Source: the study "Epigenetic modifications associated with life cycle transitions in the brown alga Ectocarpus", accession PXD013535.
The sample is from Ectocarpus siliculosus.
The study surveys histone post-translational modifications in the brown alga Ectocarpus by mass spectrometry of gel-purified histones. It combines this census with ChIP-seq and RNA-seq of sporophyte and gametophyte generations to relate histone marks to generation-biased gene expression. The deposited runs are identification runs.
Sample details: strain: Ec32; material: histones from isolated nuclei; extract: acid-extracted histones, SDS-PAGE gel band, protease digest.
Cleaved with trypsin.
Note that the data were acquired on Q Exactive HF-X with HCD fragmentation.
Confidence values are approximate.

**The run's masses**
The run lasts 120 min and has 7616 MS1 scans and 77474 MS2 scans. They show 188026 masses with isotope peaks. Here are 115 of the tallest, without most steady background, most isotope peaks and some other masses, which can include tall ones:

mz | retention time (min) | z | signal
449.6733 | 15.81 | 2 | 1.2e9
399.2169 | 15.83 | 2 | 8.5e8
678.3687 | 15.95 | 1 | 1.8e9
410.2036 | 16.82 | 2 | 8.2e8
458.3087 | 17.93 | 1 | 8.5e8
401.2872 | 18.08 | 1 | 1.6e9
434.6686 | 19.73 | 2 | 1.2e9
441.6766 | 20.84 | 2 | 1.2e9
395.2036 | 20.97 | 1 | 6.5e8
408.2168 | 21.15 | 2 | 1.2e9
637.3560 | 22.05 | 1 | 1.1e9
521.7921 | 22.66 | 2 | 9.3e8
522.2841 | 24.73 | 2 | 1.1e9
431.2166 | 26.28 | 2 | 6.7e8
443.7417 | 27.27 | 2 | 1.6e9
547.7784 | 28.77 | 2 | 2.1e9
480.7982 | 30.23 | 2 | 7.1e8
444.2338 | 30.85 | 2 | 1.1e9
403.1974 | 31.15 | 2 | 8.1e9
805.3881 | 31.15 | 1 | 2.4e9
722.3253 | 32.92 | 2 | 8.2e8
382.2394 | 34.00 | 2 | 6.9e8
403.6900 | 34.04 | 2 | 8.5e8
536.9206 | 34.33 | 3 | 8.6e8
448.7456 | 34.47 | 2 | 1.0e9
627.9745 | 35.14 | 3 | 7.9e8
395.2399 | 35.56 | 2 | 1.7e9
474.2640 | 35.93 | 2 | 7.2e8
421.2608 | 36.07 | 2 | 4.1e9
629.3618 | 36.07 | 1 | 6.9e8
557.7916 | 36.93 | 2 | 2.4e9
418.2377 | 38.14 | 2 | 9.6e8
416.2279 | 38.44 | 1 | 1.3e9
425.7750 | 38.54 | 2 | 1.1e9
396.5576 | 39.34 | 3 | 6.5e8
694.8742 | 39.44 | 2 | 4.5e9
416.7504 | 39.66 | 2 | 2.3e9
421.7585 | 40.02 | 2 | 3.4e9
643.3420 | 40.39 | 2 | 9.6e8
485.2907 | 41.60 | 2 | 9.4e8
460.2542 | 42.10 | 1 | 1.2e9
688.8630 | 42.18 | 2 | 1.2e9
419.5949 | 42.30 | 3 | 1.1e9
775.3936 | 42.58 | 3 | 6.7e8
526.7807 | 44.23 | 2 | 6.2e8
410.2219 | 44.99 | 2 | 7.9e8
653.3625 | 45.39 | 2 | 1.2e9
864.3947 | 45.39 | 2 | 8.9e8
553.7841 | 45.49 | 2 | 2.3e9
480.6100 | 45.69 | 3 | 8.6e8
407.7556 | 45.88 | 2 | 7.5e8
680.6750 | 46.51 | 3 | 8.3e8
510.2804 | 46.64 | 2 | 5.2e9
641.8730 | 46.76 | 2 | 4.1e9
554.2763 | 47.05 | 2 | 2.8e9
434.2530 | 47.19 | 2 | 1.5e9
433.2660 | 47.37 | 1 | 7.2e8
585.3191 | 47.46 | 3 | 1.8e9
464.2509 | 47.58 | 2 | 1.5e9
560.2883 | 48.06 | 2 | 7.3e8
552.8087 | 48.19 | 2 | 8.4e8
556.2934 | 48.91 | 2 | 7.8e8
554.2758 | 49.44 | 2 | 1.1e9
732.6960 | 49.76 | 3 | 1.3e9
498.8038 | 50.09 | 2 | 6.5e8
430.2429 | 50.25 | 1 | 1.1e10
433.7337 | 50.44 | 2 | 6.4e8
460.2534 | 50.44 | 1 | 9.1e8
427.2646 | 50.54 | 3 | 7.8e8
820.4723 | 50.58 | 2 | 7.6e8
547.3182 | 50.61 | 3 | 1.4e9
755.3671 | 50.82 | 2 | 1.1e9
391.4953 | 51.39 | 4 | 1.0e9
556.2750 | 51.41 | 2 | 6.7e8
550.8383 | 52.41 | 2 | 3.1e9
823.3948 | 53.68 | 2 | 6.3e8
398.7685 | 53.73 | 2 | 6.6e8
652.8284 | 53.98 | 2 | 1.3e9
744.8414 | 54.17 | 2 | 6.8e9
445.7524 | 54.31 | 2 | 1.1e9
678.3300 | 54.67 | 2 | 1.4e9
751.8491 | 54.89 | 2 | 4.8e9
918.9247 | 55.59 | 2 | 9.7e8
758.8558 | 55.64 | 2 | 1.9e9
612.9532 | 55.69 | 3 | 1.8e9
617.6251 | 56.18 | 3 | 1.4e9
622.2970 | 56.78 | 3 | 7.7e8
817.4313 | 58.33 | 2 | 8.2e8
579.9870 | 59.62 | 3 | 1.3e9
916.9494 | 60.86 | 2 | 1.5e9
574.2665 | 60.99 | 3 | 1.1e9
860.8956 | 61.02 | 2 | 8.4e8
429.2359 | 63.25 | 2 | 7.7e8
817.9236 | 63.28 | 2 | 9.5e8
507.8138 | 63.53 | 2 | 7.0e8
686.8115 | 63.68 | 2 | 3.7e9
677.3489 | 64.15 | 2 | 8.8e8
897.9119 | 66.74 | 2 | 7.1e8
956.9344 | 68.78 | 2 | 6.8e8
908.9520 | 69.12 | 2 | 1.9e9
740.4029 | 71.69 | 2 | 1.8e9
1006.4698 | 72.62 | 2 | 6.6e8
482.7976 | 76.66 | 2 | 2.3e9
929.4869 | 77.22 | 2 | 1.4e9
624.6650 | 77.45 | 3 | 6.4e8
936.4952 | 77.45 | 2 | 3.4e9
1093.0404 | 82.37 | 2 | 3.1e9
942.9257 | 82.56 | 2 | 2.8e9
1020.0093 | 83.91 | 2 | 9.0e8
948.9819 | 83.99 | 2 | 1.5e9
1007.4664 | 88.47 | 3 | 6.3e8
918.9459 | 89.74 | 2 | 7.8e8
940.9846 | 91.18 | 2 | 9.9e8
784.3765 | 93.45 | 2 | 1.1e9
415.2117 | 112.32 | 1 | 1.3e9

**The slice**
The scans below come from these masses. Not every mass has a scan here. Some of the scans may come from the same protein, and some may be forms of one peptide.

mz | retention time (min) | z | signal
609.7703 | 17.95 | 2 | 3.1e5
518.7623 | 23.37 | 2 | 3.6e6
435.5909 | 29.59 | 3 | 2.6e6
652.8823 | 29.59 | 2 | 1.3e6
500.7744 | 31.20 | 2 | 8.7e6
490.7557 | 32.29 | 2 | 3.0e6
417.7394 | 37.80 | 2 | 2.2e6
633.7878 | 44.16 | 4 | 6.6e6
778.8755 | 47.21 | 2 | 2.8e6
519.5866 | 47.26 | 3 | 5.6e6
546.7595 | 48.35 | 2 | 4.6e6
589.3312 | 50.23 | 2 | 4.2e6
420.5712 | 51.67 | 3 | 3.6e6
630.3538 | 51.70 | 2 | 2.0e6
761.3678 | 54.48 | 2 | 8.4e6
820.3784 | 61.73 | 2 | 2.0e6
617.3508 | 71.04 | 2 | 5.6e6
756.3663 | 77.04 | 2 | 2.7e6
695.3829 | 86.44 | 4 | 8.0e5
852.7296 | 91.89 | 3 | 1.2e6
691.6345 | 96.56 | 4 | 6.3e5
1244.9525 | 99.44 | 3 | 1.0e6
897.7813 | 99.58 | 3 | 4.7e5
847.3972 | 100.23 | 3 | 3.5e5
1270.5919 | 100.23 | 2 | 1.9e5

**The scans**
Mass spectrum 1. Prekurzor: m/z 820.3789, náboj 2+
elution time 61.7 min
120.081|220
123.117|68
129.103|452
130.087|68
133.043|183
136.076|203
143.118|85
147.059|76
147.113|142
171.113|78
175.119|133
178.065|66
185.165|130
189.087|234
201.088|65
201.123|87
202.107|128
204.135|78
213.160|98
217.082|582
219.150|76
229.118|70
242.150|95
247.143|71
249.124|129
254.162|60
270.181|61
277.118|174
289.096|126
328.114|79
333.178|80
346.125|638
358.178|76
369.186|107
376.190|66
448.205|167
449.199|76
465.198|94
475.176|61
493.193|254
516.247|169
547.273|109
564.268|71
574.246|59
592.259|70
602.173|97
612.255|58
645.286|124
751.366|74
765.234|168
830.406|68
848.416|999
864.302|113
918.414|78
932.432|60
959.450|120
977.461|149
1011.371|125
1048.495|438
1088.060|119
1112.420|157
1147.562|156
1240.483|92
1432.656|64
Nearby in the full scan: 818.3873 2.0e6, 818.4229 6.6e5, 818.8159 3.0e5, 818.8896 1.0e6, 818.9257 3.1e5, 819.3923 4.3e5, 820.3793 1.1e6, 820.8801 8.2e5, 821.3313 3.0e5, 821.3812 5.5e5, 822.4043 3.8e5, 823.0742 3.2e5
Suggested sequence: SEEFVAEPGFVDEGK, confident
Source protein: Uncharacterized protein (Esi_0116_0085, D8LDE0)
Annotation: imm. F = 120.081, y1-H2O = 129.103, y1-NH3 = 130.087, int VA-CO = 143.118, y1 = 147.113, int VA = 171.113, a2 = 189.087, int AE = 201.088, y2 = 204.135, b2 = 217.082, int FV-CO = 219.150, int FV = 247.143, int EF-CO = 249.124, int EF = 277.118, b3-H2O = 328.114, y3 = 333.178, b3 = 346.125, y7++ = 376.190, y4 = 448.205, a4 = 465.198, b4 = 493.193, int PGFVD = 516.247, y5 = 547.273, a5 = 564.268, b5-H2O = 574.246, b5 = 592.259, b6-H2O = 645.286, y7 = 751.366, y8-H2O = 830.406, y8 = 848.416, y9-H2O = 959.450, y9 = 977.461, y10 = 1048.495, y11 = 1147.562

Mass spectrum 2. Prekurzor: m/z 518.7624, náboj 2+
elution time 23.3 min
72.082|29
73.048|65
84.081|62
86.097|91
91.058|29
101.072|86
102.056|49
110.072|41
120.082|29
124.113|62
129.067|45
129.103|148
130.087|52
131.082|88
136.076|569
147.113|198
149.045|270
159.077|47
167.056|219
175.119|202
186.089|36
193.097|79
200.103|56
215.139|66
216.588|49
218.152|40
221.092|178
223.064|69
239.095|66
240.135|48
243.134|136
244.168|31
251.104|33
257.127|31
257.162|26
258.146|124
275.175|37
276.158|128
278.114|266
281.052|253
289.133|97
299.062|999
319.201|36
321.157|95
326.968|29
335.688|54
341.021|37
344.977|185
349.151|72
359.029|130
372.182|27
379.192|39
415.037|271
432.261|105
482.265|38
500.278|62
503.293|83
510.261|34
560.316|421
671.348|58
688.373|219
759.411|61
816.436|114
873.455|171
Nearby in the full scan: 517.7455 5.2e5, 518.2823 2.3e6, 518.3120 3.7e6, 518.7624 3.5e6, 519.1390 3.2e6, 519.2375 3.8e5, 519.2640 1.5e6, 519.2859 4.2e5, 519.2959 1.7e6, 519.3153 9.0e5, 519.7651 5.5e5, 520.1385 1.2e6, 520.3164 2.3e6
Suggested sequence: YGGAQGAGVTR, confident
Source protein: FACT complex subunit SSRP1 (Esi_0159_0081, D7FLF8)
Annotation: imm. V = 72.082, imm. Q = 101.072, imm. Y = 136.076, y1 = 175.119, int GGA = 186.089, a2 = 193.097, b2 = 221.092, int GVT-H2O = 240.135, int GAQ = 257.127, int GVT = 258.146, b3 = 278.114, a4 = 321.157, y7-H2O++ = 335.688, b4 = 349.151, y4 = 432.261, y5 = 503.293, y6 = 560.316, y7-NH3 = 671.348, y7 = 688.373, y8 = 759.411, y9 = 816.436, y10 = 873.455

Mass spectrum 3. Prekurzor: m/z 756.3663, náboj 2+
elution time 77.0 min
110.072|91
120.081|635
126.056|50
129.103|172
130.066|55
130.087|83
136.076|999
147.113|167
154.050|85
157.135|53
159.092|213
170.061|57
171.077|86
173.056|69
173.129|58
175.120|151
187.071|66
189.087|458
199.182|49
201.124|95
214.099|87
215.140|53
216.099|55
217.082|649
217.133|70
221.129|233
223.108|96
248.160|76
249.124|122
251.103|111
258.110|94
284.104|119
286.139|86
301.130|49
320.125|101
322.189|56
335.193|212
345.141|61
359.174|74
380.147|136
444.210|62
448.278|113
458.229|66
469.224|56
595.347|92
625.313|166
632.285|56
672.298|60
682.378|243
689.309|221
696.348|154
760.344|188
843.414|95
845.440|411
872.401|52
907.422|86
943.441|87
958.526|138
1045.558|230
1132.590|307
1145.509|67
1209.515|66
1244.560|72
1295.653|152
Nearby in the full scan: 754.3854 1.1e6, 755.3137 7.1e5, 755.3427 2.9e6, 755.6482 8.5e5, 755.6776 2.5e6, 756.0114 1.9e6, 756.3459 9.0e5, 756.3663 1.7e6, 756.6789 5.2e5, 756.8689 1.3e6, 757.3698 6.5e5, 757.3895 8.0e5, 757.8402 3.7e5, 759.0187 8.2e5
Suggested sequence: SEYSSLYSFLSTK, confident
Source protein: FACT complex subunit SSRP1 (Esi_0159_0081, D7FLF8)
Annotation: imm. F = 120.081, y1-H2O = 129.103, y1-NH3 = 130.087, imm. Y = 136.076, y1 = 147.113, a2 = 189.087, b2 = 217.082, int YS-CO = 223.108, y2 = 248.160, int YS = 251.103, y3 = 335.193, b3 = 380.147, y4 = 448.278, y5 = 595.347, y6 = 682.378, y7 = 845.440, y8 = 958.526, y9 = 1045.558, y10 = 1132.590, y11 = 1295.653
Likely also present: ISQEVEGEALGDEFAGYM[Oxidation]FR (3+, m/z 755.34): y1 = 175.120, b2 = 201.124, y2 = 322.189, y3 = 469.224, y4 = 632.285, y5 = 689.309, y6 = 760.344, b8 = 872.401, b9 = 943.441

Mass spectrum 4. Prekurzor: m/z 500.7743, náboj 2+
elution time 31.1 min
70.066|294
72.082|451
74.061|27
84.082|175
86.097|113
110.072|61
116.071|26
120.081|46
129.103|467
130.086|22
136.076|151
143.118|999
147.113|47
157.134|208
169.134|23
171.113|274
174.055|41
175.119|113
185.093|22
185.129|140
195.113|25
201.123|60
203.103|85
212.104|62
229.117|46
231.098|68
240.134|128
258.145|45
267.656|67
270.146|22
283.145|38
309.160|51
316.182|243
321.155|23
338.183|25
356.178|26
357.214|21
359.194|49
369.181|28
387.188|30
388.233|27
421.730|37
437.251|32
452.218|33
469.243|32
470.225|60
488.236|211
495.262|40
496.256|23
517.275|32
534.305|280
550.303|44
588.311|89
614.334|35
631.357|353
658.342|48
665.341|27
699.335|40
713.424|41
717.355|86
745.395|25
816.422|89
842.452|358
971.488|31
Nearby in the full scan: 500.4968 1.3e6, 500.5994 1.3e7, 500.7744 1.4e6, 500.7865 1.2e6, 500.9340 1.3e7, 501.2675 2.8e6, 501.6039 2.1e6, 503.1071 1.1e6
Suggested sequence: AIVEAEAAAR, probable
Source protein: Phosphoribosyltransferase domain-containing protein (Esi_0051_0117, D7G3K6)
Annotation: imm. V = 72.082, imm. L/I = 86.097, a2 = 157.134, y1 = 175.119, b2 = 185.129, y4 = 388.233, y5 = 517.275, y6 = 588.311, y7 = 717.355, y8 = 816.422
Likely also present: AVTEKEPNPPVYR (3+, m/z 500.60): b2 = 171.113, y2 = 338.183, y3 = 437.251, y4 = 534.305, y5 = 631.357, b6 = 658.342, y7 = 842.452

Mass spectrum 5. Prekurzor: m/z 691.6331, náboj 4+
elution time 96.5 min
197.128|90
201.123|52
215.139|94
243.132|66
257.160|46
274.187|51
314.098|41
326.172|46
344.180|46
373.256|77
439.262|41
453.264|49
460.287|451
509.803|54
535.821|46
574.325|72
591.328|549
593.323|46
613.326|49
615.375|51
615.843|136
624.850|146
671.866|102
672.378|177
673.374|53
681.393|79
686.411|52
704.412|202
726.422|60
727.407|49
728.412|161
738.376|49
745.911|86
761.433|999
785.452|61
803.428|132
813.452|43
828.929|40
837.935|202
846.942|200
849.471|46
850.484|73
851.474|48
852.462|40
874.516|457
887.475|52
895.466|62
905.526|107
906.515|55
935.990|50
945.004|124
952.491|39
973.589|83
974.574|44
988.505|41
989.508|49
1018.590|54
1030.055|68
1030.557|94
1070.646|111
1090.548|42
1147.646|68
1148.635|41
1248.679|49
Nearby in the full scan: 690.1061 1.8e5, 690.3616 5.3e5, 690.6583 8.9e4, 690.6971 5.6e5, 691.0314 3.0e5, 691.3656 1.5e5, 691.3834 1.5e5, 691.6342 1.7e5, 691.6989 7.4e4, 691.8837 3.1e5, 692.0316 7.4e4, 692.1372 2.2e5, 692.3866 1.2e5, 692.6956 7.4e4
Suggested sequence: TKHPNLTILETIEDSPVLGLMSVVR picked at isotope +1, confident
Source protein: Phosphoribosyltransferase domain-containing protein (Esi_0051_0117, D7G3K6)
Annotation: int PV = 197.128, int LT = 215.139, int LE = 243.132, y2-NH3 = 257.160, y2 = 274.187, int LET-H2O = 326.172, int LET = 344.180, y3 = 373.256, b8++ = 453.264, y4 = 460.287, b9++ = 509.803, y10++ = 535.821, b10++ = 574.325, y5 = 591.328, b11-H2O++ = 615.843, b11++ = 624.850, b6-H2O = 673.374, b12++ = 681.393, y6 = 704.412, b13++ = 745.911, y7 = 761.433, b14++ = 803.428, b15-H2O++ = 837.935, b15++ = 846.942, y8 = 874.516, b16++ = 895.466, b8 = 905.526, b17-H2O++ = 935.990, b17++ = 945.004, y9 = 973.589, b19++ = 1030.055, b19++ isotope = 1030.557, y10 = 1070.646, b10 = 1147.646

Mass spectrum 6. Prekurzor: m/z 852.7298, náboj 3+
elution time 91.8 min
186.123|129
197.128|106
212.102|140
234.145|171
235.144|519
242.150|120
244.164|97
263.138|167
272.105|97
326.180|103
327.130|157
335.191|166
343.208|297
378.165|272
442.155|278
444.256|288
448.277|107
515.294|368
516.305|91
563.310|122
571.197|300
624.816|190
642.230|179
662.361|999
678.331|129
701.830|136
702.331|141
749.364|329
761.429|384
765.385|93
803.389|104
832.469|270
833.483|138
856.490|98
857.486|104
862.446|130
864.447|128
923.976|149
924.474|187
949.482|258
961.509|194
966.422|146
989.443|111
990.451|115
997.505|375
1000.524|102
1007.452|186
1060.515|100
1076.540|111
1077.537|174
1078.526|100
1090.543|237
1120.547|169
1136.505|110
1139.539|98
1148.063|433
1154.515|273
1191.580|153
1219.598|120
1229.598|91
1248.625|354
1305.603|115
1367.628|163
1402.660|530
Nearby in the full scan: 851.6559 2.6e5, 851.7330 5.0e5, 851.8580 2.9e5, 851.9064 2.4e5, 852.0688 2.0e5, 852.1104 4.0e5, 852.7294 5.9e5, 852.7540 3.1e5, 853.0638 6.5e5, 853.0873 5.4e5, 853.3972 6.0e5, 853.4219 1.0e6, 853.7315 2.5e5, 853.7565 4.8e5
Suggested sequence: QLLDFADM[Oxidation]GFPNDDEAVFATPAR, confident
Source protein: Phosphoribosyltransferase domain-containing protein (Esi_0051_0117, D7G3K6)
Annotation: b2 = 242.150, y3-NH3 = 326.180, int PND = 327.130, y3 = 343.208, int PNDD = 442.155, y4 = 444.256, y5 = 515.294, int PNDDE = 571.197, y6 = 662.361, y13++ = 701.830, y13++ isotope = 702.331, y7 = 761.429, b7 = 803.389, y8 = 832.469, y9 = 961.509, b9-H2O = 989.443, b9-H2O isotope = 990.451, b9 = 1007.452, y10 = 1076.540, b10-H2O = 1136.505, b10 = 1154.515, y11 = 1191.580, y12 = 1305.603, y13 = 1402.660
Likely also present: VYDWFEERLEIQSIADDITSK (3+, m/z 853.09): y2 = 234.145, b2 = 263.138, y3 = 335.191, b3 = 378.165, y4 = 448.277, y6 = 678.331, y7 = 749.364, y8 = 862.446, y9 = 949.482, y10 = 1077.537, b10 = 1367.628

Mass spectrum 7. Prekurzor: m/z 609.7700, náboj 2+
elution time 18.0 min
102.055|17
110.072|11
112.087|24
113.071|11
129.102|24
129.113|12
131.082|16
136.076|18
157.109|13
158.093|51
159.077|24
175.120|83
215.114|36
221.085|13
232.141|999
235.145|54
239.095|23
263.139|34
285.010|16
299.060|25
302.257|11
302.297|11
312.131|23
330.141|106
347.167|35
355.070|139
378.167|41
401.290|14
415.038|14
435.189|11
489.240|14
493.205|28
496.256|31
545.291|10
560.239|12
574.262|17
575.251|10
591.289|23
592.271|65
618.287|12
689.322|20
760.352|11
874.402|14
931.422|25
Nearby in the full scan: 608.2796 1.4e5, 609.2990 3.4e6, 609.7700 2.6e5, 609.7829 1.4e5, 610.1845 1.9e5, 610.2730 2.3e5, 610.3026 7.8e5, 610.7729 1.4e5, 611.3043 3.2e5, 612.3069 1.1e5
Suggested sequence: ASEGGGAAEGEGAR, probable
Source protein: Kri1-like C-terminal domain-containing protein (Esi_0046_0131, D7G208)
Annotation: imm. E = 102.055, imm. R-NH3 = 112.087, imm. R = 129.113, a2 = 131.082, y1-H2O = 157.109, y1-NH3 = 158.093, b2 = 159.077, y1 = 175.120, y5 = 489.240, y13++ = 574.262, y6 = 618.287, y7 = 689.322, y8 = 760.352, y10 = 874.402, y11 = 931.422

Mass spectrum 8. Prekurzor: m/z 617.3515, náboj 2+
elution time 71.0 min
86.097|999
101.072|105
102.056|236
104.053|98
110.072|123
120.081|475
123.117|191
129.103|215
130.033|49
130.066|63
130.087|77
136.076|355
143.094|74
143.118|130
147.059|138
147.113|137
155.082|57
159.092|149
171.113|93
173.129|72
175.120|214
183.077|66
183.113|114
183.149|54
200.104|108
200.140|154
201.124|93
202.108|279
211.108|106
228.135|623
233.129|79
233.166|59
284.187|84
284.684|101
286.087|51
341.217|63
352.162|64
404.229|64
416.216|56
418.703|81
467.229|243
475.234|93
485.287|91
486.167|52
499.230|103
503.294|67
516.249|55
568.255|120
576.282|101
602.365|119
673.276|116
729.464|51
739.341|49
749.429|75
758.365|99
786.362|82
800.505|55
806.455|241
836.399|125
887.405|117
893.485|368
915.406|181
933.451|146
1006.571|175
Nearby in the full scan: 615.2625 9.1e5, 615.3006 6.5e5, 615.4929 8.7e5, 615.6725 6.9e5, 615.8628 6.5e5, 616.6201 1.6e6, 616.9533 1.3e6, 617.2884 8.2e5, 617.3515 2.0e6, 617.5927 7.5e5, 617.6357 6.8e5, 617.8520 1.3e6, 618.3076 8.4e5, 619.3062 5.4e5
Suggested sequence: LNLSGFSGLAVR, confident
Source protein: NAD(P)-binding domain-containing protein (Esi_0040_0014, D7G0B1)
Annotation: imm. L/I = 86.097, imm. F = 120.081, y1 = 175.120, a2 = 200.140, b2-NH3 = 211.108, b2 = 228.135, b3 = 341.217, y6 = 602.365, y7 = 749.429, y8 = 806.455, y9 = 893.485, y10 = 1006.571

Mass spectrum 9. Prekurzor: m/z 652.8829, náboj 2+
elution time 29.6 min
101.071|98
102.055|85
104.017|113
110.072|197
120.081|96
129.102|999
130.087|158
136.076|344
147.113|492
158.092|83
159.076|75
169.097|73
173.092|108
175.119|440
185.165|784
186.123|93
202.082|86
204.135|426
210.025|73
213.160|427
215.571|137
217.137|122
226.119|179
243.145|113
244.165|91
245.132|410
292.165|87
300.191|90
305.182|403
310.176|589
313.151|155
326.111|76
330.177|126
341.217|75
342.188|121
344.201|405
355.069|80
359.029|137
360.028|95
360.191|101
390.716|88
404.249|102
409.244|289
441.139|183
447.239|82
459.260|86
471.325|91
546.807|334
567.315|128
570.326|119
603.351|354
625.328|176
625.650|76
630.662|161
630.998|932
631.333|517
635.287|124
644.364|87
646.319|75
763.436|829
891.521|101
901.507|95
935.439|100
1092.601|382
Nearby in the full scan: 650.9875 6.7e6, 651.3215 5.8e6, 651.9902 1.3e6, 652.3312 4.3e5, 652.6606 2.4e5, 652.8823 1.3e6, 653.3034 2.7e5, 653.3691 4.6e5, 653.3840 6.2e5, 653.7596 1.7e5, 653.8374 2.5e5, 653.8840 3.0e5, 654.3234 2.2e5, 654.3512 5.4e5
Suggested sequence: VLSNKPVYVTGK, confident
Source protein: FACT complex subunit SSRP1 (Esi_0159_0081, D7FLF8)
Annotation: y1-H2O = 129.102, y1-NH3 = 130.087, imm. Y = 136.076, y1 = 147.113, a2 = 185.165, y2-H2O = 186.123, y2 = 204.135, b2 = 213.160, b3 = 300.191, y3 = 305.182, int SNK = 330.177, int PVY = 360.191, y4 = 404.249, int PVYV = 459.260, y10++ = 546.807, y5 = 567.315, y11++ = 603.351, parent-NH3++ = 644.364, y7 = 763.436, y8 = 891.521, b8 = 901.507, y10 = 1092.601

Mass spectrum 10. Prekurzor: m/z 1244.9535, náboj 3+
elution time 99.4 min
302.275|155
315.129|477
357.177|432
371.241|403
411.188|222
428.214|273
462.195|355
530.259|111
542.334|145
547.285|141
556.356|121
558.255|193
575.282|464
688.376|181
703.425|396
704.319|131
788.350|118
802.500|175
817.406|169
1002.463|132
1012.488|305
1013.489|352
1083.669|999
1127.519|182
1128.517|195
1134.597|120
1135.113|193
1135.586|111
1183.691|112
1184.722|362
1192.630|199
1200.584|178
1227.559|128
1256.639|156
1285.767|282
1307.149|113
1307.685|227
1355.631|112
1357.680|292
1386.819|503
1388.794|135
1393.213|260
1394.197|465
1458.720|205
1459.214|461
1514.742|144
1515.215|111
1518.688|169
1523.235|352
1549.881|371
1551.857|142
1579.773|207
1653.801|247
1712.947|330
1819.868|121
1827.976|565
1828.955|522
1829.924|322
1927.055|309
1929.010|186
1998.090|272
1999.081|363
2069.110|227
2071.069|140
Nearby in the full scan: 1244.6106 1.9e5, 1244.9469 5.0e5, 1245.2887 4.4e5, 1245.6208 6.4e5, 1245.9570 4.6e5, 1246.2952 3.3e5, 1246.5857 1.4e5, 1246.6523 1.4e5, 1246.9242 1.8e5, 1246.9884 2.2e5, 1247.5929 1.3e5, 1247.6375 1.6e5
Suggested sequence: unknown

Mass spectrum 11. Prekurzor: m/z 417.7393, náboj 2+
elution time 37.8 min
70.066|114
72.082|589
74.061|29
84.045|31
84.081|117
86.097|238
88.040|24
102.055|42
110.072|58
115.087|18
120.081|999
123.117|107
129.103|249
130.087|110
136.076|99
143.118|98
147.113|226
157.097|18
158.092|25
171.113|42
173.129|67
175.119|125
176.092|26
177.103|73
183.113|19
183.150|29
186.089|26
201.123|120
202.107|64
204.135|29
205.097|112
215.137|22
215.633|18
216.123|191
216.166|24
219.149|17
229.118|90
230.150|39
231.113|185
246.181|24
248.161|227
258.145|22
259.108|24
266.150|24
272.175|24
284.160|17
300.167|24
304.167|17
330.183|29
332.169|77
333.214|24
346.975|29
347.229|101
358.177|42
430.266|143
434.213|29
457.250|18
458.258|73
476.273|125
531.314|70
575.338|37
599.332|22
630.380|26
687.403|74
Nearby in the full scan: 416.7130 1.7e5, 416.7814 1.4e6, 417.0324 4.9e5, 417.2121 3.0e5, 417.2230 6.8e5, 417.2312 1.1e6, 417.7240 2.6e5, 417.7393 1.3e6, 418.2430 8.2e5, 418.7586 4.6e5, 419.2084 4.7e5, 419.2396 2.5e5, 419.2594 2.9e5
Suggested sequence: FGVTPSVK, confident
Source protein: Carbamoyl phosphate synthase arginine-specific large chain (CPS, D8LQL4)
Annotation: imm. P = 70.066, imm. V = 72.082, imm. T = 74.061, imm. K-NH3 = 84.081, imm. F = 120.081, y1-H2O = 129.103, y1-NH3 = 130.087, y1 = 147.113, int GV = 157.097, int VT-CO = 173.129, a2 = 177.103, int VT-H2O = 183.113, int VT = 201.123, b2 = 205.097, y2 = 246.181, int GVT = 258.145, int PSV-H2O = 266.150, int PSV = 284.160, b3 = 304.167, y3 = 333.214, y4 = 430.266, y5 = 531.314, y6 = 630.380, y7 = 687.403

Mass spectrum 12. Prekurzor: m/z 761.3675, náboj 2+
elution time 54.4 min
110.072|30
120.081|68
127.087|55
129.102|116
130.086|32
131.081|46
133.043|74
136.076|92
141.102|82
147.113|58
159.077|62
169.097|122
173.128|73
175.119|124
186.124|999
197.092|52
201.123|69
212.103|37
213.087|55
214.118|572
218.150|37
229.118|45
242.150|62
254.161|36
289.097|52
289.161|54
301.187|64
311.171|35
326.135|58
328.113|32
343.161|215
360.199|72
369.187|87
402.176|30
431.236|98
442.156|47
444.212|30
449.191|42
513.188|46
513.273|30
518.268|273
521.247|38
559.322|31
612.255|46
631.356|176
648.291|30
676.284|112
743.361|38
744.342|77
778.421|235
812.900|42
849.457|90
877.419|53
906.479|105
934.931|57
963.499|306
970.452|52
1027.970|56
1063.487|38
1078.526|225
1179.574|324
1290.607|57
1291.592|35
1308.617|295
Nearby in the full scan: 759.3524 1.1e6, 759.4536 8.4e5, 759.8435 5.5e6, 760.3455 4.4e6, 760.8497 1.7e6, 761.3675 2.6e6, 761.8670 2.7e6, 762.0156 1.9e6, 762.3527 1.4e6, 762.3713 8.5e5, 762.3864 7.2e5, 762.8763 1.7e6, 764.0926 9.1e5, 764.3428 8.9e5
Suggested sequence: NVETDGGAFLSAANR, confident
Source protein: Phosphoribosyltransferase domain-containing protein (Esi_0051_0117, D7G3K6)
Annotation: imm. F = 120.081, int SA-CO = 131.081, int SA = 159.077, int LS-CO = 173.128, y1 = 175.119, a2 = 186.124, b2-NH3 = 197.092, int LS = 201.123, b2 = 214.118, int VE = 229.118, y2 = 289.161, b3-NH3 = 326.135, b3 = 343.161, y3 = 360.199, y4 = 431.236, b4 = 444.212, y5 = 518.268, y6 = 631.356, y7 = 778.421, y8 = 849.457, y9 = 906.479, y10 = 963.499, y11 = 1078.526, y12 = 1179.574, y13-H2O = 1290.607, y13-NH3 = 1291.592, y13 = 1308.617

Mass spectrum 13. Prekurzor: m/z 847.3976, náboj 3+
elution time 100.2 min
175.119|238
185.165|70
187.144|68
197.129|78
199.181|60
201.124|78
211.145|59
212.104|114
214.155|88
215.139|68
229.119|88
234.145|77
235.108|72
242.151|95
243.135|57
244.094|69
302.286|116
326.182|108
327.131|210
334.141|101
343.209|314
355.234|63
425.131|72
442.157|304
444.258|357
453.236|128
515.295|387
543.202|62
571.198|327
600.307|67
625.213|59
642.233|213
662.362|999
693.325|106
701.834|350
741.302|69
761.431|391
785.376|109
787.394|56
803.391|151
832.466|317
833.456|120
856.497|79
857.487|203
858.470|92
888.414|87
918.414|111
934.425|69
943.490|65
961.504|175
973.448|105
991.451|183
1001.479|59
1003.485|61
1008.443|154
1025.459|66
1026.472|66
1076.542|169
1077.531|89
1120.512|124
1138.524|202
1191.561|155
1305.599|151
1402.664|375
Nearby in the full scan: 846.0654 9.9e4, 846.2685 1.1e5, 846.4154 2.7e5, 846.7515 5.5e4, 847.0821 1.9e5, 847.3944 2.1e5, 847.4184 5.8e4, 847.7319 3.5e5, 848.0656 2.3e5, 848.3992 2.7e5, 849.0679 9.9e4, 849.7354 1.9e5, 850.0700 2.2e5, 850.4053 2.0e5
Relative to scan 6, the neutral mass is about 16.00 Da lighter. The peaks in common include scan 6's y7, y8, y9, y10, y11, y12, y13 and y13++. Shifted by that mass: scan 6's b9 to 991.451, b10 to 1138.524.
Suggested sequence: QLLDFADMGFPNDDEAVFATPAR, confident
Source protein: Phosphoribosyltransferase domain-containing protein (Esi_0051_0117, D7G3K6)
Annotation: y1 = 175.119, int LD-CO = 201.124, int PN = 212.104, a2 = 214.155, int LD = 229.119, b2 = 242.151, y3-NH3 = 326.182, int PND = 327.131, int DFA = 334.141, y3 = 343.209, b3 = 355.234, int PNDD = 442.157, y4 = 444.258, b4-NH3 = 453.236, y5 = 515.295, int PNDDE = 571.198, b5-NH3 = 600.307, int PNDDEA = 642.233, y6 = 662.362, y13-NH3++ = 693.325, y13++ = 701.834, y7 = 761.431, b7-H2O = 785.376, b7 = 803.391, y8 = 832.466, y17-NH3++ = 918.414, b8 = 934.425, y9-H2O = 943.490, y9 = 961.504, b9-H2O = 973.448, b9 = 991.451, y10 = 1076.542, b10-H2O = 1120.512, b10 = 1138.524, y11 = 1191.561, y12 = 1305.599, y13 = 1402.664

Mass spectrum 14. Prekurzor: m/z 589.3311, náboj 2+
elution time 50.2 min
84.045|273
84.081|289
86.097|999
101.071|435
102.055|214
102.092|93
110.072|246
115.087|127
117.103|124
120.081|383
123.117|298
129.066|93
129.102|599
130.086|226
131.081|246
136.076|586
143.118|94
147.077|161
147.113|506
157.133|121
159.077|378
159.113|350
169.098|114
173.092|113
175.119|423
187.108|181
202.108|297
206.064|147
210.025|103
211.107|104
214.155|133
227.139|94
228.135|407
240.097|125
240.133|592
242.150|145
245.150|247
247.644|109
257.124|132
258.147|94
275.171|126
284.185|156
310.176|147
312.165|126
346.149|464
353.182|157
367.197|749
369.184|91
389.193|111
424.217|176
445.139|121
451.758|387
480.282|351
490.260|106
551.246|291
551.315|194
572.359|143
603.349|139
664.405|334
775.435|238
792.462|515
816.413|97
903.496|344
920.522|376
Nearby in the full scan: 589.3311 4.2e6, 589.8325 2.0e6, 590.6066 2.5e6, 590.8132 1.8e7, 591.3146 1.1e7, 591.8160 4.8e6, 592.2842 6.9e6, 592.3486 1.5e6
Suggested sequence: ASVQQLAIGYK, confident
Source protein: NAD(P)-binding domain-containing protein (Esi_0040_0014, D7G0B1)
Annotation: imm. Q-NH3 = 84.045, imm. K-NH3 = 84.081, imm. L/I = 86.097, imm. Q = 101.071, y1-H2O = 129.102, y1-NH3 = 130.086, a2 = 131.081, imm. Y = 136.076, y1 = 147.113, b2 = 159.077, int SV-CO = 159.113, int SV-H2O = 169.098, int SV = 187.108, int QL-CO = 214.155, int VQ = 228.135, b3-H2O = 240.133, int QL = 242.150, int QQ = 257.124, b3 = 258.147, y2 = 310.176, y3 = 367.197, y4 = 480.282, y5 = 551.315, y6 = 664.405, y7-NH3 = 775.435, y7 = 792.462, y8-NH3 = 903.496, y8 = 920.522

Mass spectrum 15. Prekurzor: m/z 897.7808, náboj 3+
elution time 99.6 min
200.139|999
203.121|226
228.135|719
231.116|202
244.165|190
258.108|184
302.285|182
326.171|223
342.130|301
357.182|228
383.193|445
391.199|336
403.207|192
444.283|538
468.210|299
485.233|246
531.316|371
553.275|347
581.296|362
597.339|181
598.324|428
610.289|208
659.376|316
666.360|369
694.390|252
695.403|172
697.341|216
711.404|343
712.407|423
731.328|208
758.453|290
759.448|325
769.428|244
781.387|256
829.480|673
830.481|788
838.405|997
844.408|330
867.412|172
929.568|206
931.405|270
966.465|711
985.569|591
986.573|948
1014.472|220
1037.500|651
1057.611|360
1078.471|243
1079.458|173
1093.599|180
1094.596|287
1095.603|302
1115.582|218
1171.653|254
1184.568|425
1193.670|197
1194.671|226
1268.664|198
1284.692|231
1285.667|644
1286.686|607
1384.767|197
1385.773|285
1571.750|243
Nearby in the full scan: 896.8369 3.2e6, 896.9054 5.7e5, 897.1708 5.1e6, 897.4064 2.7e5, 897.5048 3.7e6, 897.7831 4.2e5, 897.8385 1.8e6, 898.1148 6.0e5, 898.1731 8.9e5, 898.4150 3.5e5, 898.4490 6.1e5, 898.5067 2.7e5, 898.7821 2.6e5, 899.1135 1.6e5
Suggested sequence: NLYSSTLDLLGTGATFAQGDLTNYR, probable
Source protein: NAD(P)-binding domain-containing protein (Esi_0040_0014, D7G0B1)
Annotation: a2 = 200.139, b2 = 228.135, b3 = 391.199, y4 = 553.275, y5 = 666.360, y6 = 781.387, y7 = 838.405, y8 = 966.465, y9 = 1037.500, y10 = 1184.568, y15 = 1571.750
Likely also present: QVEQILGPIDVLVNNAGVAVQSPSLK (3+, m/z 896.84): y4 = 444.283, b4 = 485.233, y5 = 531.316, b5 = 598.324, y6 = 659.376, b6 = 711.404, y8 = 829.480, y10 = 985.569, y13 = 1284.692

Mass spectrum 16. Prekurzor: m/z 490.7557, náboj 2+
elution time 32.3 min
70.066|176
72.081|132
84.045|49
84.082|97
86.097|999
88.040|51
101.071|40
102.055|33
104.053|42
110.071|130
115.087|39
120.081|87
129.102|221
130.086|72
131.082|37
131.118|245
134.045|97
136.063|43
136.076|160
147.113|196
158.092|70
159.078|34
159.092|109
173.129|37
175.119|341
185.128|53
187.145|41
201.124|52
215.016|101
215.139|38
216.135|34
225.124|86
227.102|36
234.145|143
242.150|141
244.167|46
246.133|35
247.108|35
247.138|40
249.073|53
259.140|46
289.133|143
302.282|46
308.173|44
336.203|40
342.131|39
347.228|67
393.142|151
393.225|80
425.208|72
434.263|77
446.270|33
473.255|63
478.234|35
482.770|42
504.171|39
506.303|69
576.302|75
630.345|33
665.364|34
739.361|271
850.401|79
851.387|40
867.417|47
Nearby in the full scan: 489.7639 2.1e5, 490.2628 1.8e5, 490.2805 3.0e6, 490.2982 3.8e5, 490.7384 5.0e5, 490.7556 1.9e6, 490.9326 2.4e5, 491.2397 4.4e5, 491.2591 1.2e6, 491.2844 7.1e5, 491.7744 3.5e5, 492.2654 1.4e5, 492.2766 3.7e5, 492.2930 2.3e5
Suggested sequence: IQYNDISK, confident
Source protein: FACT complex subunit SSRP1 (Esi_0159_0081, D7FLF8)
Annotation: imm. Q-NH3 = 84.045, imm. K-NH3 = 84.082, imm. L/I = 86.097, imm. D = 88.040, imm. Q = 101.071, y1-H2O = 129.102, y1-NH3 = 130.086, imm. Y = 136.076, y1 = 147.113, y2-H2O = 216.135, b2-NH3 = 225.124, y2 = 234.145, b2 = 242.150, y3 = 347.228, int YND = 393.142, y7-H2O++ = 425.208, y5 = 576.302, y6 = 739.361, y7-NH3 = 850.401, y7 = 867.417

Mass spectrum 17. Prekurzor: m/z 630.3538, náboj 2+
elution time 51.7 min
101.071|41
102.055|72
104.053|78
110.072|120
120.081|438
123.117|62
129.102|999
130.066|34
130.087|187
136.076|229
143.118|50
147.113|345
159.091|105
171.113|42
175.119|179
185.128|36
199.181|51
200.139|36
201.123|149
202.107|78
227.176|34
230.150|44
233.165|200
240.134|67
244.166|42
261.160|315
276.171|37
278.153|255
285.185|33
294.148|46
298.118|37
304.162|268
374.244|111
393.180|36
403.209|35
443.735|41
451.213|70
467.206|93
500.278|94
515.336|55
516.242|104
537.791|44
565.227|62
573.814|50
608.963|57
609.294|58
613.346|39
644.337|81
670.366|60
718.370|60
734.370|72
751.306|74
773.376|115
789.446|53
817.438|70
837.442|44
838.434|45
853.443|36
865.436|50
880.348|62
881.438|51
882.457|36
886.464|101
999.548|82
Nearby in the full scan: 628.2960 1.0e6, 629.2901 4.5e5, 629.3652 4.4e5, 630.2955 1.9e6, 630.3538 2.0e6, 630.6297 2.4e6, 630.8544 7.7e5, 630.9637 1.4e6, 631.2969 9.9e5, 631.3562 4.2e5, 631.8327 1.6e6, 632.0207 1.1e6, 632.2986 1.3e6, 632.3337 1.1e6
Suggested sequence: LFLLEKPDER, confident
Source protein: FACT complex subunit SSRP1 (Esi_0159_0081, D7FLF8)
Annotation: imm. E = 102.055, imm. F = 120.081, y1 = 175.119, a2 = 233.165, b2 = 261.160, y2 = 304.162, b3 = 374.244, y7++ = 443.735, y8++ = 500.278, y4 = 516.242, y9++ = 573.814, y5 = 644.337, y6 = 773.376, y7 = 886.464, y8 = 999.548

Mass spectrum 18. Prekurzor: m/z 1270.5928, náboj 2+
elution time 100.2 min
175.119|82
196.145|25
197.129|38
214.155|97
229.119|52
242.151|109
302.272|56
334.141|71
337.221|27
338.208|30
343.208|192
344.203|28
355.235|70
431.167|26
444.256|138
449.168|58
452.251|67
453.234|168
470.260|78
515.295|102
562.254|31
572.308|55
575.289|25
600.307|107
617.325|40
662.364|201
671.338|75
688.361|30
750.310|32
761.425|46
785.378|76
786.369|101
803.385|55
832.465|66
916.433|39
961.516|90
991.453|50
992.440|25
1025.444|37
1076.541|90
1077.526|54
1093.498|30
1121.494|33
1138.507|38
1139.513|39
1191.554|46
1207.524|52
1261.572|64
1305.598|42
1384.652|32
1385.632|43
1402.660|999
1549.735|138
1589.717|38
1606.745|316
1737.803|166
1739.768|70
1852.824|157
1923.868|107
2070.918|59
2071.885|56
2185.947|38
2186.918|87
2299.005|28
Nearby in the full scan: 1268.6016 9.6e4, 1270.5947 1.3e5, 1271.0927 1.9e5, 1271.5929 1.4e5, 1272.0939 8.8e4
Same neutral mass as scan 13, in a different charge state and at about the same time. The peaks in common include that scan's y6, y7, y8, y9, y10, y11, y12 and y13.
Suggested sequence: QLLDFADMGFPNDDEAVFATPAR, confident
Source protein: Phosphoribosyltransferase domain-containing protein (Esi_0051_0117, D7G3K6)
Annotation: y1 = 175.119, a2 = 214.155, int LD = 229.119, b2 = 242.151, int DFA = 334.141, b3-H2O = 337.221, b3-NH3 = 338.208, y3 = 343.208, b3 = 355.235, y4 = 444.256, int DFAD = 449.168, b4-H2O = 452.251, b4-NH3 = 453.234, b4 = 470.260, y5 = 515.295, b5-NH3 = 600.307, b5 = 617.325, y6 = 662.364, b6-NH3 = 671.338, b6 = 688.361, y7 = 761.425, b7-H2O = 785.378, b7-NH3 = 786.369, b7 = 803.385, y8 = 832.465, b8-H2O = 916.433, y9 = 961.516, b9 = 991.453, y10 = 1076.541, y20++ = 1093.498, b10-NH3 = 1121.494, b10 = 1138.507, b10 isotope = 1139.513, y11 = 1191.554, parent-H2O++ = 1261.572, y12 = 1305.598, y13-H2O = 1384.652, y13-NH3 = 1385.632, y13 = 1402.660, y14 = 1549.735, y15-NH3 = 1589.717, y15 = 1606.745, y16 = 1737.803, y17 = 1852.824, y18 = 1923.868, y19 = 2070.918, y20 = 2185.947, y21 = 2299.005

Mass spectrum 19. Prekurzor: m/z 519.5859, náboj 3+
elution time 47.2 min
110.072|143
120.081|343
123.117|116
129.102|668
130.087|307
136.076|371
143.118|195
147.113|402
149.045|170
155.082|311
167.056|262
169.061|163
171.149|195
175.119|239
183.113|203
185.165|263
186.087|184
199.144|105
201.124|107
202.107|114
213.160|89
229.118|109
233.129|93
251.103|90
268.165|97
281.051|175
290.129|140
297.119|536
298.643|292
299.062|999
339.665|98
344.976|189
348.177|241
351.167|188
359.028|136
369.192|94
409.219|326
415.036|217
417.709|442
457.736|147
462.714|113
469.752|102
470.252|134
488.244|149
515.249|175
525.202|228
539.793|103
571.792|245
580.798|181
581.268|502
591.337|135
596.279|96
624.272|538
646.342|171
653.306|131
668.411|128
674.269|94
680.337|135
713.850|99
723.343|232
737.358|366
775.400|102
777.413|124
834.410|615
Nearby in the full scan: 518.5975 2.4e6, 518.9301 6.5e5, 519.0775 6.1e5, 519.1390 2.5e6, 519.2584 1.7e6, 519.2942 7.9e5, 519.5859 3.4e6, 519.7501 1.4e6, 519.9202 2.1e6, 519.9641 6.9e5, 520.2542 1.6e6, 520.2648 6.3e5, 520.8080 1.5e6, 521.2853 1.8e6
Suggested sequence: GSDHQVVPGVGDFSR, confident
Source protein: Phosphoribosyltransferase domain-containing protein (Esi_0051_0117, D7G3K6)
Annotation: imm. H = 110.072, imm. F = 120.081, y1 = 175.119, y3 = 409.219, y8++ = 417.709, b5 = 525.202, y5 = 581.268, a6 = 596.279, b6 = 624.272, y6 = 680.337, b7 = 723.343, y7 = 737.358, y8 = 834.410

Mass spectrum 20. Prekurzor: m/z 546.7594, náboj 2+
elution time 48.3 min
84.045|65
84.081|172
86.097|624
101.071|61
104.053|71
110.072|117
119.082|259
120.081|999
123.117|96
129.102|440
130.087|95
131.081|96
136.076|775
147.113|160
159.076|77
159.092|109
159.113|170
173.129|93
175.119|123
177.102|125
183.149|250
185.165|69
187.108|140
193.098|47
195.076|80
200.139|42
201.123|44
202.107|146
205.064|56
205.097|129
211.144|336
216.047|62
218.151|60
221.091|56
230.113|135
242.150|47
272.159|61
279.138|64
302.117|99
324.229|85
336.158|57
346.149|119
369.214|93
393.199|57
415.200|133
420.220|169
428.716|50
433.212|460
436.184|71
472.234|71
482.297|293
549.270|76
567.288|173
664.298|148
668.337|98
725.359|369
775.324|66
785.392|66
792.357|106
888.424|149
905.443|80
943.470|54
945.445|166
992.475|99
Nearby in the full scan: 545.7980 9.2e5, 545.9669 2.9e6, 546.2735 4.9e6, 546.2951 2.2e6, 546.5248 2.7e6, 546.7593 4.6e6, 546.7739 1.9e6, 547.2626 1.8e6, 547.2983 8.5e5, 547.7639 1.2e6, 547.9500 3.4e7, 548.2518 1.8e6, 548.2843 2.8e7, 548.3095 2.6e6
Suggested sequence: FGYGTFGSTR, confident
Source protein: NAD(P)-binding domain-containing protein (Esi_0040_0014, D7G0B1)
Annotation: imm. F = 120.081, imm. Y = 136.076, y1 = 175.119, a2 = 177.102, b2 = 205.097, y4 = 420.220, y5 = 567.288, y6 = 668.337, y7 = 725.359, y8 = 888.424, y9 = 945.445

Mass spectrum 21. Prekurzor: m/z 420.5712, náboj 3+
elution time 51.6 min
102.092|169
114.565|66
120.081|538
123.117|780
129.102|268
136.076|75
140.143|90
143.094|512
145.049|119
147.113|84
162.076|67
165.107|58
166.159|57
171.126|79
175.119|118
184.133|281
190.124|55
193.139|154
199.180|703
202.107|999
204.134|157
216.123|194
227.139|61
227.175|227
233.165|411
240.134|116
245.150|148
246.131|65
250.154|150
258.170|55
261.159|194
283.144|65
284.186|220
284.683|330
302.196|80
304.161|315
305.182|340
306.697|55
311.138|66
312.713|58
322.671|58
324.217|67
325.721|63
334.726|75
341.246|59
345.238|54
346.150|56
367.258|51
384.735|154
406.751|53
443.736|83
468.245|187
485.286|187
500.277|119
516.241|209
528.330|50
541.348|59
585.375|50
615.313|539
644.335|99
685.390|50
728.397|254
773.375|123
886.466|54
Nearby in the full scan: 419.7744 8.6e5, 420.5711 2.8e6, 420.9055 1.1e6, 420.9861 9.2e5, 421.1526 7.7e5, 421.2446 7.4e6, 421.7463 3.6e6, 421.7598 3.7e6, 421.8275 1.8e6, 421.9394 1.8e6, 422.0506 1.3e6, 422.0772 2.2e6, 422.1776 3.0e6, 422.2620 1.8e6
Same neutral mass as scan 17, in a different charge state and at about the same time. The peaks in common include that scan's y1, y2, y4, y5, y6, y7, y7++ and y8++.
Suggested sequence: LFLLEKPDER, confident
Source protein: FACT complex subunit SSRP1 (Esi_0159_0081, D7FLF8)
Annotation: imm. F = 120.081, y1 = 175.119, a2 = 233.165, b2 = 261.159, y2 = 304.161, y5++ = 322.671, y7++ = 443.736, y8++ = 500.277, y4 = 516.241, y5 = 644.335, y6 = 773.375, y7 = 886.466
Likely also present: ILFYTGK (2+, m/z 421.24): y1 = 147.113, y2 = 204.134, b2 = 227.175, y3 = 305.182, y4 = 468.245, y5 = 615.313, y6 = 728.397

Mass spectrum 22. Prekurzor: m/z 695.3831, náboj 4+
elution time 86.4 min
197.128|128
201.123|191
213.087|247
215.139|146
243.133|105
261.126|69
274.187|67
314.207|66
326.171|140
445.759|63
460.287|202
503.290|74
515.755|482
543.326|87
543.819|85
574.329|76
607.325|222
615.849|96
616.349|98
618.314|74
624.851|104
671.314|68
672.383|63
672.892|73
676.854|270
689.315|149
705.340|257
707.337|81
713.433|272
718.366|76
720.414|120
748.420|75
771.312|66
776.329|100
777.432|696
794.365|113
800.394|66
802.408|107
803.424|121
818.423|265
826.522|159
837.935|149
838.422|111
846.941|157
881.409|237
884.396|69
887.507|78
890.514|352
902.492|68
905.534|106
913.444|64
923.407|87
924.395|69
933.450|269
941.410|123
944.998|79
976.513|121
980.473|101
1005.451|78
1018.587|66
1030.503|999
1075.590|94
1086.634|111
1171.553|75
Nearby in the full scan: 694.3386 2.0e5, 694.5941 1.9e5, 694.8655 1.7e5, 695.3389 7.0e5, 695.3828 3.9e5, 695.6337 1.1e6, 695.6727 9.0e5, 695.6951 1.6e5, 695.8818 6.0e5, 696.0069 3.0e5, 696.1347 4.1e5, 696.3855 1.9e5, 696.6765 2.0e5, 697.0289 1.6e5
Suggested sequence: TKHPNLTILETIEDSPVLGLM[Oxidation]SVVR, confident
Source protein: Phosphoribosyltransferase domain-containing protein (Esi_0051_0117, D7G3K6)
Annotation: y2 = 274.187, y8++ = 445.759, y4 = 460.287, y5-CH4SO = 543.326, y10++ = 543.819, b10++ = 574.329, y5 = 607.325, b11-H2O++ = 615.849, b11-NH3++ = 616.349, b11++ = 624.851, b12-H2O++ = 672.383, b12-NH3++ = 672.892, y7-CH4SO = 713.433, y6 = 720.414, y7 = 777.432, b14++ = 803.424, b15-H2O++ = 837.935, b15-NH3++ = 838.422, b15++ = 846.941, b8-H2O = 887.507, y8 = 890.514, b8 = 905.534, b17++ = 944.998, b9 = 1018.587, y10 = 1086.634

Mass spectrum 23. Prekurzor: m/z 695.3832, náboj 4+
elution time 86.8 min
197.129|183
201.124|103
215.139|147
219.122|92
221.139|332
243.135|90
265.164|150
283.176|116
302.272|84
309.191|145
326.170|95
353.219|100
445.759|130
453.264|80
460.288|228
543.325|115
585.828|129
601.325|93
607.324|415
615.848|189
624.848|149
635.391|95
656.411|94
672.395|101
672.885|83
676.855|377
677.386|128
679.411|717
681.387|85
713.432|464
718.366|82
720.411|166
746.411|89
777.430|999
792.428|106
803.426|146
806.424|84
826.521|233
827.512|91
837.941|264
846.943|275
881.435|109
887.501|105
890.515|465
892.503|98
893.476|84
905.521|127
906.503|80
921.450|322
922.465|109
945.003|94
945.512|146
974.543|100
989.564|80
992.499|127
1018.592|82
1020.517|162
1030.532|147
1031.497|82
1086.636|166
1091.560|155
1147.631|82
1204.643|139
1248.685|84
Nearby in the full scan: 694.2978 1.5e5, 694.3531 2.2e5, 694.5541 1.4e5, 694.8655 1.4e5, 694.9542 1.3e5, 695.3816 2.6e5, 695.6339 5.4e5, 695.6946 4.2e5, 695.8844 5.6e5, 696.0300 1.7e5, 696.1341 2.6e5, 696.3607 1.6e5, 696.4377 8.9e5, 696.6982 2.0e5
The same precursor as scan 22 and at about the same time. Shared peaks include scan 22's b17++, y4, y5, y6, y7, y8, y8++ and y10.
Suggested sequence: TKHPNLTILETIEDSPVLGLM[Oxidation]SVVR, confident
Source protein: Phosphoribosyltransferase domain-containing protein (Esi_0051_0117, D7G3K6)
Annotation: int PV = 197.129, int LT = 215.139, int LE = 243.135, y8++ = 445.759, b8++ = 453.264, y4 = 460.288, y5-CH4SO = 543.325, y5 = 607.324, b11-H2O++ = 615.848, b11++ = 624.848, y6-CH4SO = 656.411, b12-H2O++ = 672.395, b12-NH3++ = 672.885, b12++ = 681.387, y7-CH4SO = 713.432, y6 = 720.411, y7 = 777.430, b7 = 792.428, b14++ = 803.426, b15-H2O++ = 837.941, b15++ = 846.943, b8-H2O = 887.501, y8 = 890.515, b8 = 905.521, b17++ = 945.003, b17++ isotope = 945.512, y9 = 989.564, b9 = 1018.592, y10 = 1086.636, b10 = 1147.631, b11 = 1248.685

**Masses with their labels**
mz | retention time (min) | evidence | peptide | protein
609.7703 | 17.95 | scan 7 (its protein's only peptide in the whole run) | ASEGGGAAEGEGAR | Kri1-like C-terminal domain-containing protein (D7G208) (rests on one peptide)
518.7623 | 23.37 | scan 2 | YGGAQGAGVTR | FACT complex subunit SSRP1 (D7FLF8)
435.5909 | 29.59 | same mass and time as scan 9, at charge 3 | VLSNKPVYVTGK | FACT complex subunit SSRP1 (D7FLF8)
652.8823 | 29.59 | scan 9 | VLSNKPVYVTGK | FACT complex subunit SSRP1 (D7FLF8)
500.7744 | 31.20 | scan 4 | AIVEAEAAAR | Phosphoribosyltransferase domain-containing protein (D7G3K6)
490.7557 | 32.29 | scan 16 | IQYNDISK | FACT complex subunit SSRP1 (D7FLF8)
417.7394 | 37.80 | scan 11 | FGVTPSVK | CPS
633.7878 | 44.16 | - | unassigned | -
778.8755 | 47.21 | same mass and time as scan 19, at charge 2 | GSDHQVVPGVGDFSR | Phosphoribosyltransferase domain-containing protein (D7G3K6)
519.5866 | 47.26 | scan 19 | GSDHQVVPGVGDFSR | Phosphoribosyltransferase domain-containing protein (D7G3K6)
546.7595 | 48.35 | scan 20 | FGYGTFGSTR | NAD(P)-binding domain-containing protein (D7G0B1)
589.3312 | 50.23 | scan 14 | ASVQQLAIGYK | NAD(P)-binding domain-containing protein (D7G0B1)
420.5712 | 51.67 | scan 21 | LFLLEKPDER | FACT complex subunit SSRP1 (D7FLF8)
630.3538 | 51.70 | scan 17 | LFLLEKPDER | FACT complex subunit SSRP1 (D7FLF8)
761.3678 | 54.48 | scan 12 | NVETDGGAFLSAANR | Phosphoribosyltransferase domain-containing protein (D7G3K6)
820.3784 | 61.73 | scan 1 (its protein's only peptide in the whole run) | SEEFVAEPGFVDEGK | Uncharacterized protein (D8LDE0) (rests on one peptide)
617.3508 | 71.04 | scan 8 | LNLSGFSGLAVR | NAD(P)-binding domain-containing protein (D7G0B1)
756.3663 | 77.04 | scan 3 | SEYSSLYSFLSTK | FACT complex subunit SSRP1 (D7FLF8)
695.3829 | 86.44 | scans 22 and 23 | TKHPNLTILETIEDSPVLGLM[Oxidation]SVVR | Phosphoribosyltransferase domain-containing protein (D7G3K6)
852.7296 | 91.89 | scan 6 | QLLDFADM[Oxidation]GFPNDDEAVFATPAR | Phosphoribosyltransferase domain-containing protein (D7G3K6)
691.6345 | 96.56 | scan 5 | TKHPNLTILETIEDSPVLGLMSVVR picked at isotope +1 | Phosphoribosyltransferase domain-containing protein (D7G3K6)
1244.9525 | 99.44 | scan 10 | unassigned | -
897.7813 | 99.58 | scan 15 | NLYSSTLDLLGTGATFAQGDLTNYR | NAD(P)-binding domain-containing protein (D7G0B1)
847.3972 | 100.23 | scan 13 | QLLDFADMGFPNDDEAVFATPAR | Phosphoribosyltransferase domain-containing protein (D7G3K6)
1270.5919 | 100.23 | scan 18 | QLLDFADMGFPNDDEAVFATPAR | Phosphoribosyltransferase domain-containing protein (D7G3K6)

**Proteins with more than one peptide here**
- Scans 2, 3, 9, 16, 17 and 21: 5 peptides of FACT complex subunit SSRP1 (Esi_0159_0081, D7FLF8). These scans cover residues 238-255, 323-334, 385-395 and 422-434 of its 645 residues.
- Scans 4, 5, 6, 12, 13, 18, 19, 22 and 23: 5 peptides of Phosphoribosyltransferase domain-containing protein (Esi_0051_0117, D7G3K6). These scans cover residues 126-165, 169-191, 323-337 and 344-353 of its 373 residues.
- Scans 8, 14, 15 and 20: 4 peptides of NAD(P)-binding domain-containing protein (Esi_0040_0014, D7G0B1). These scans cover residues 113-137, 223-232, 248-259 and 324-334 of its 490 residues.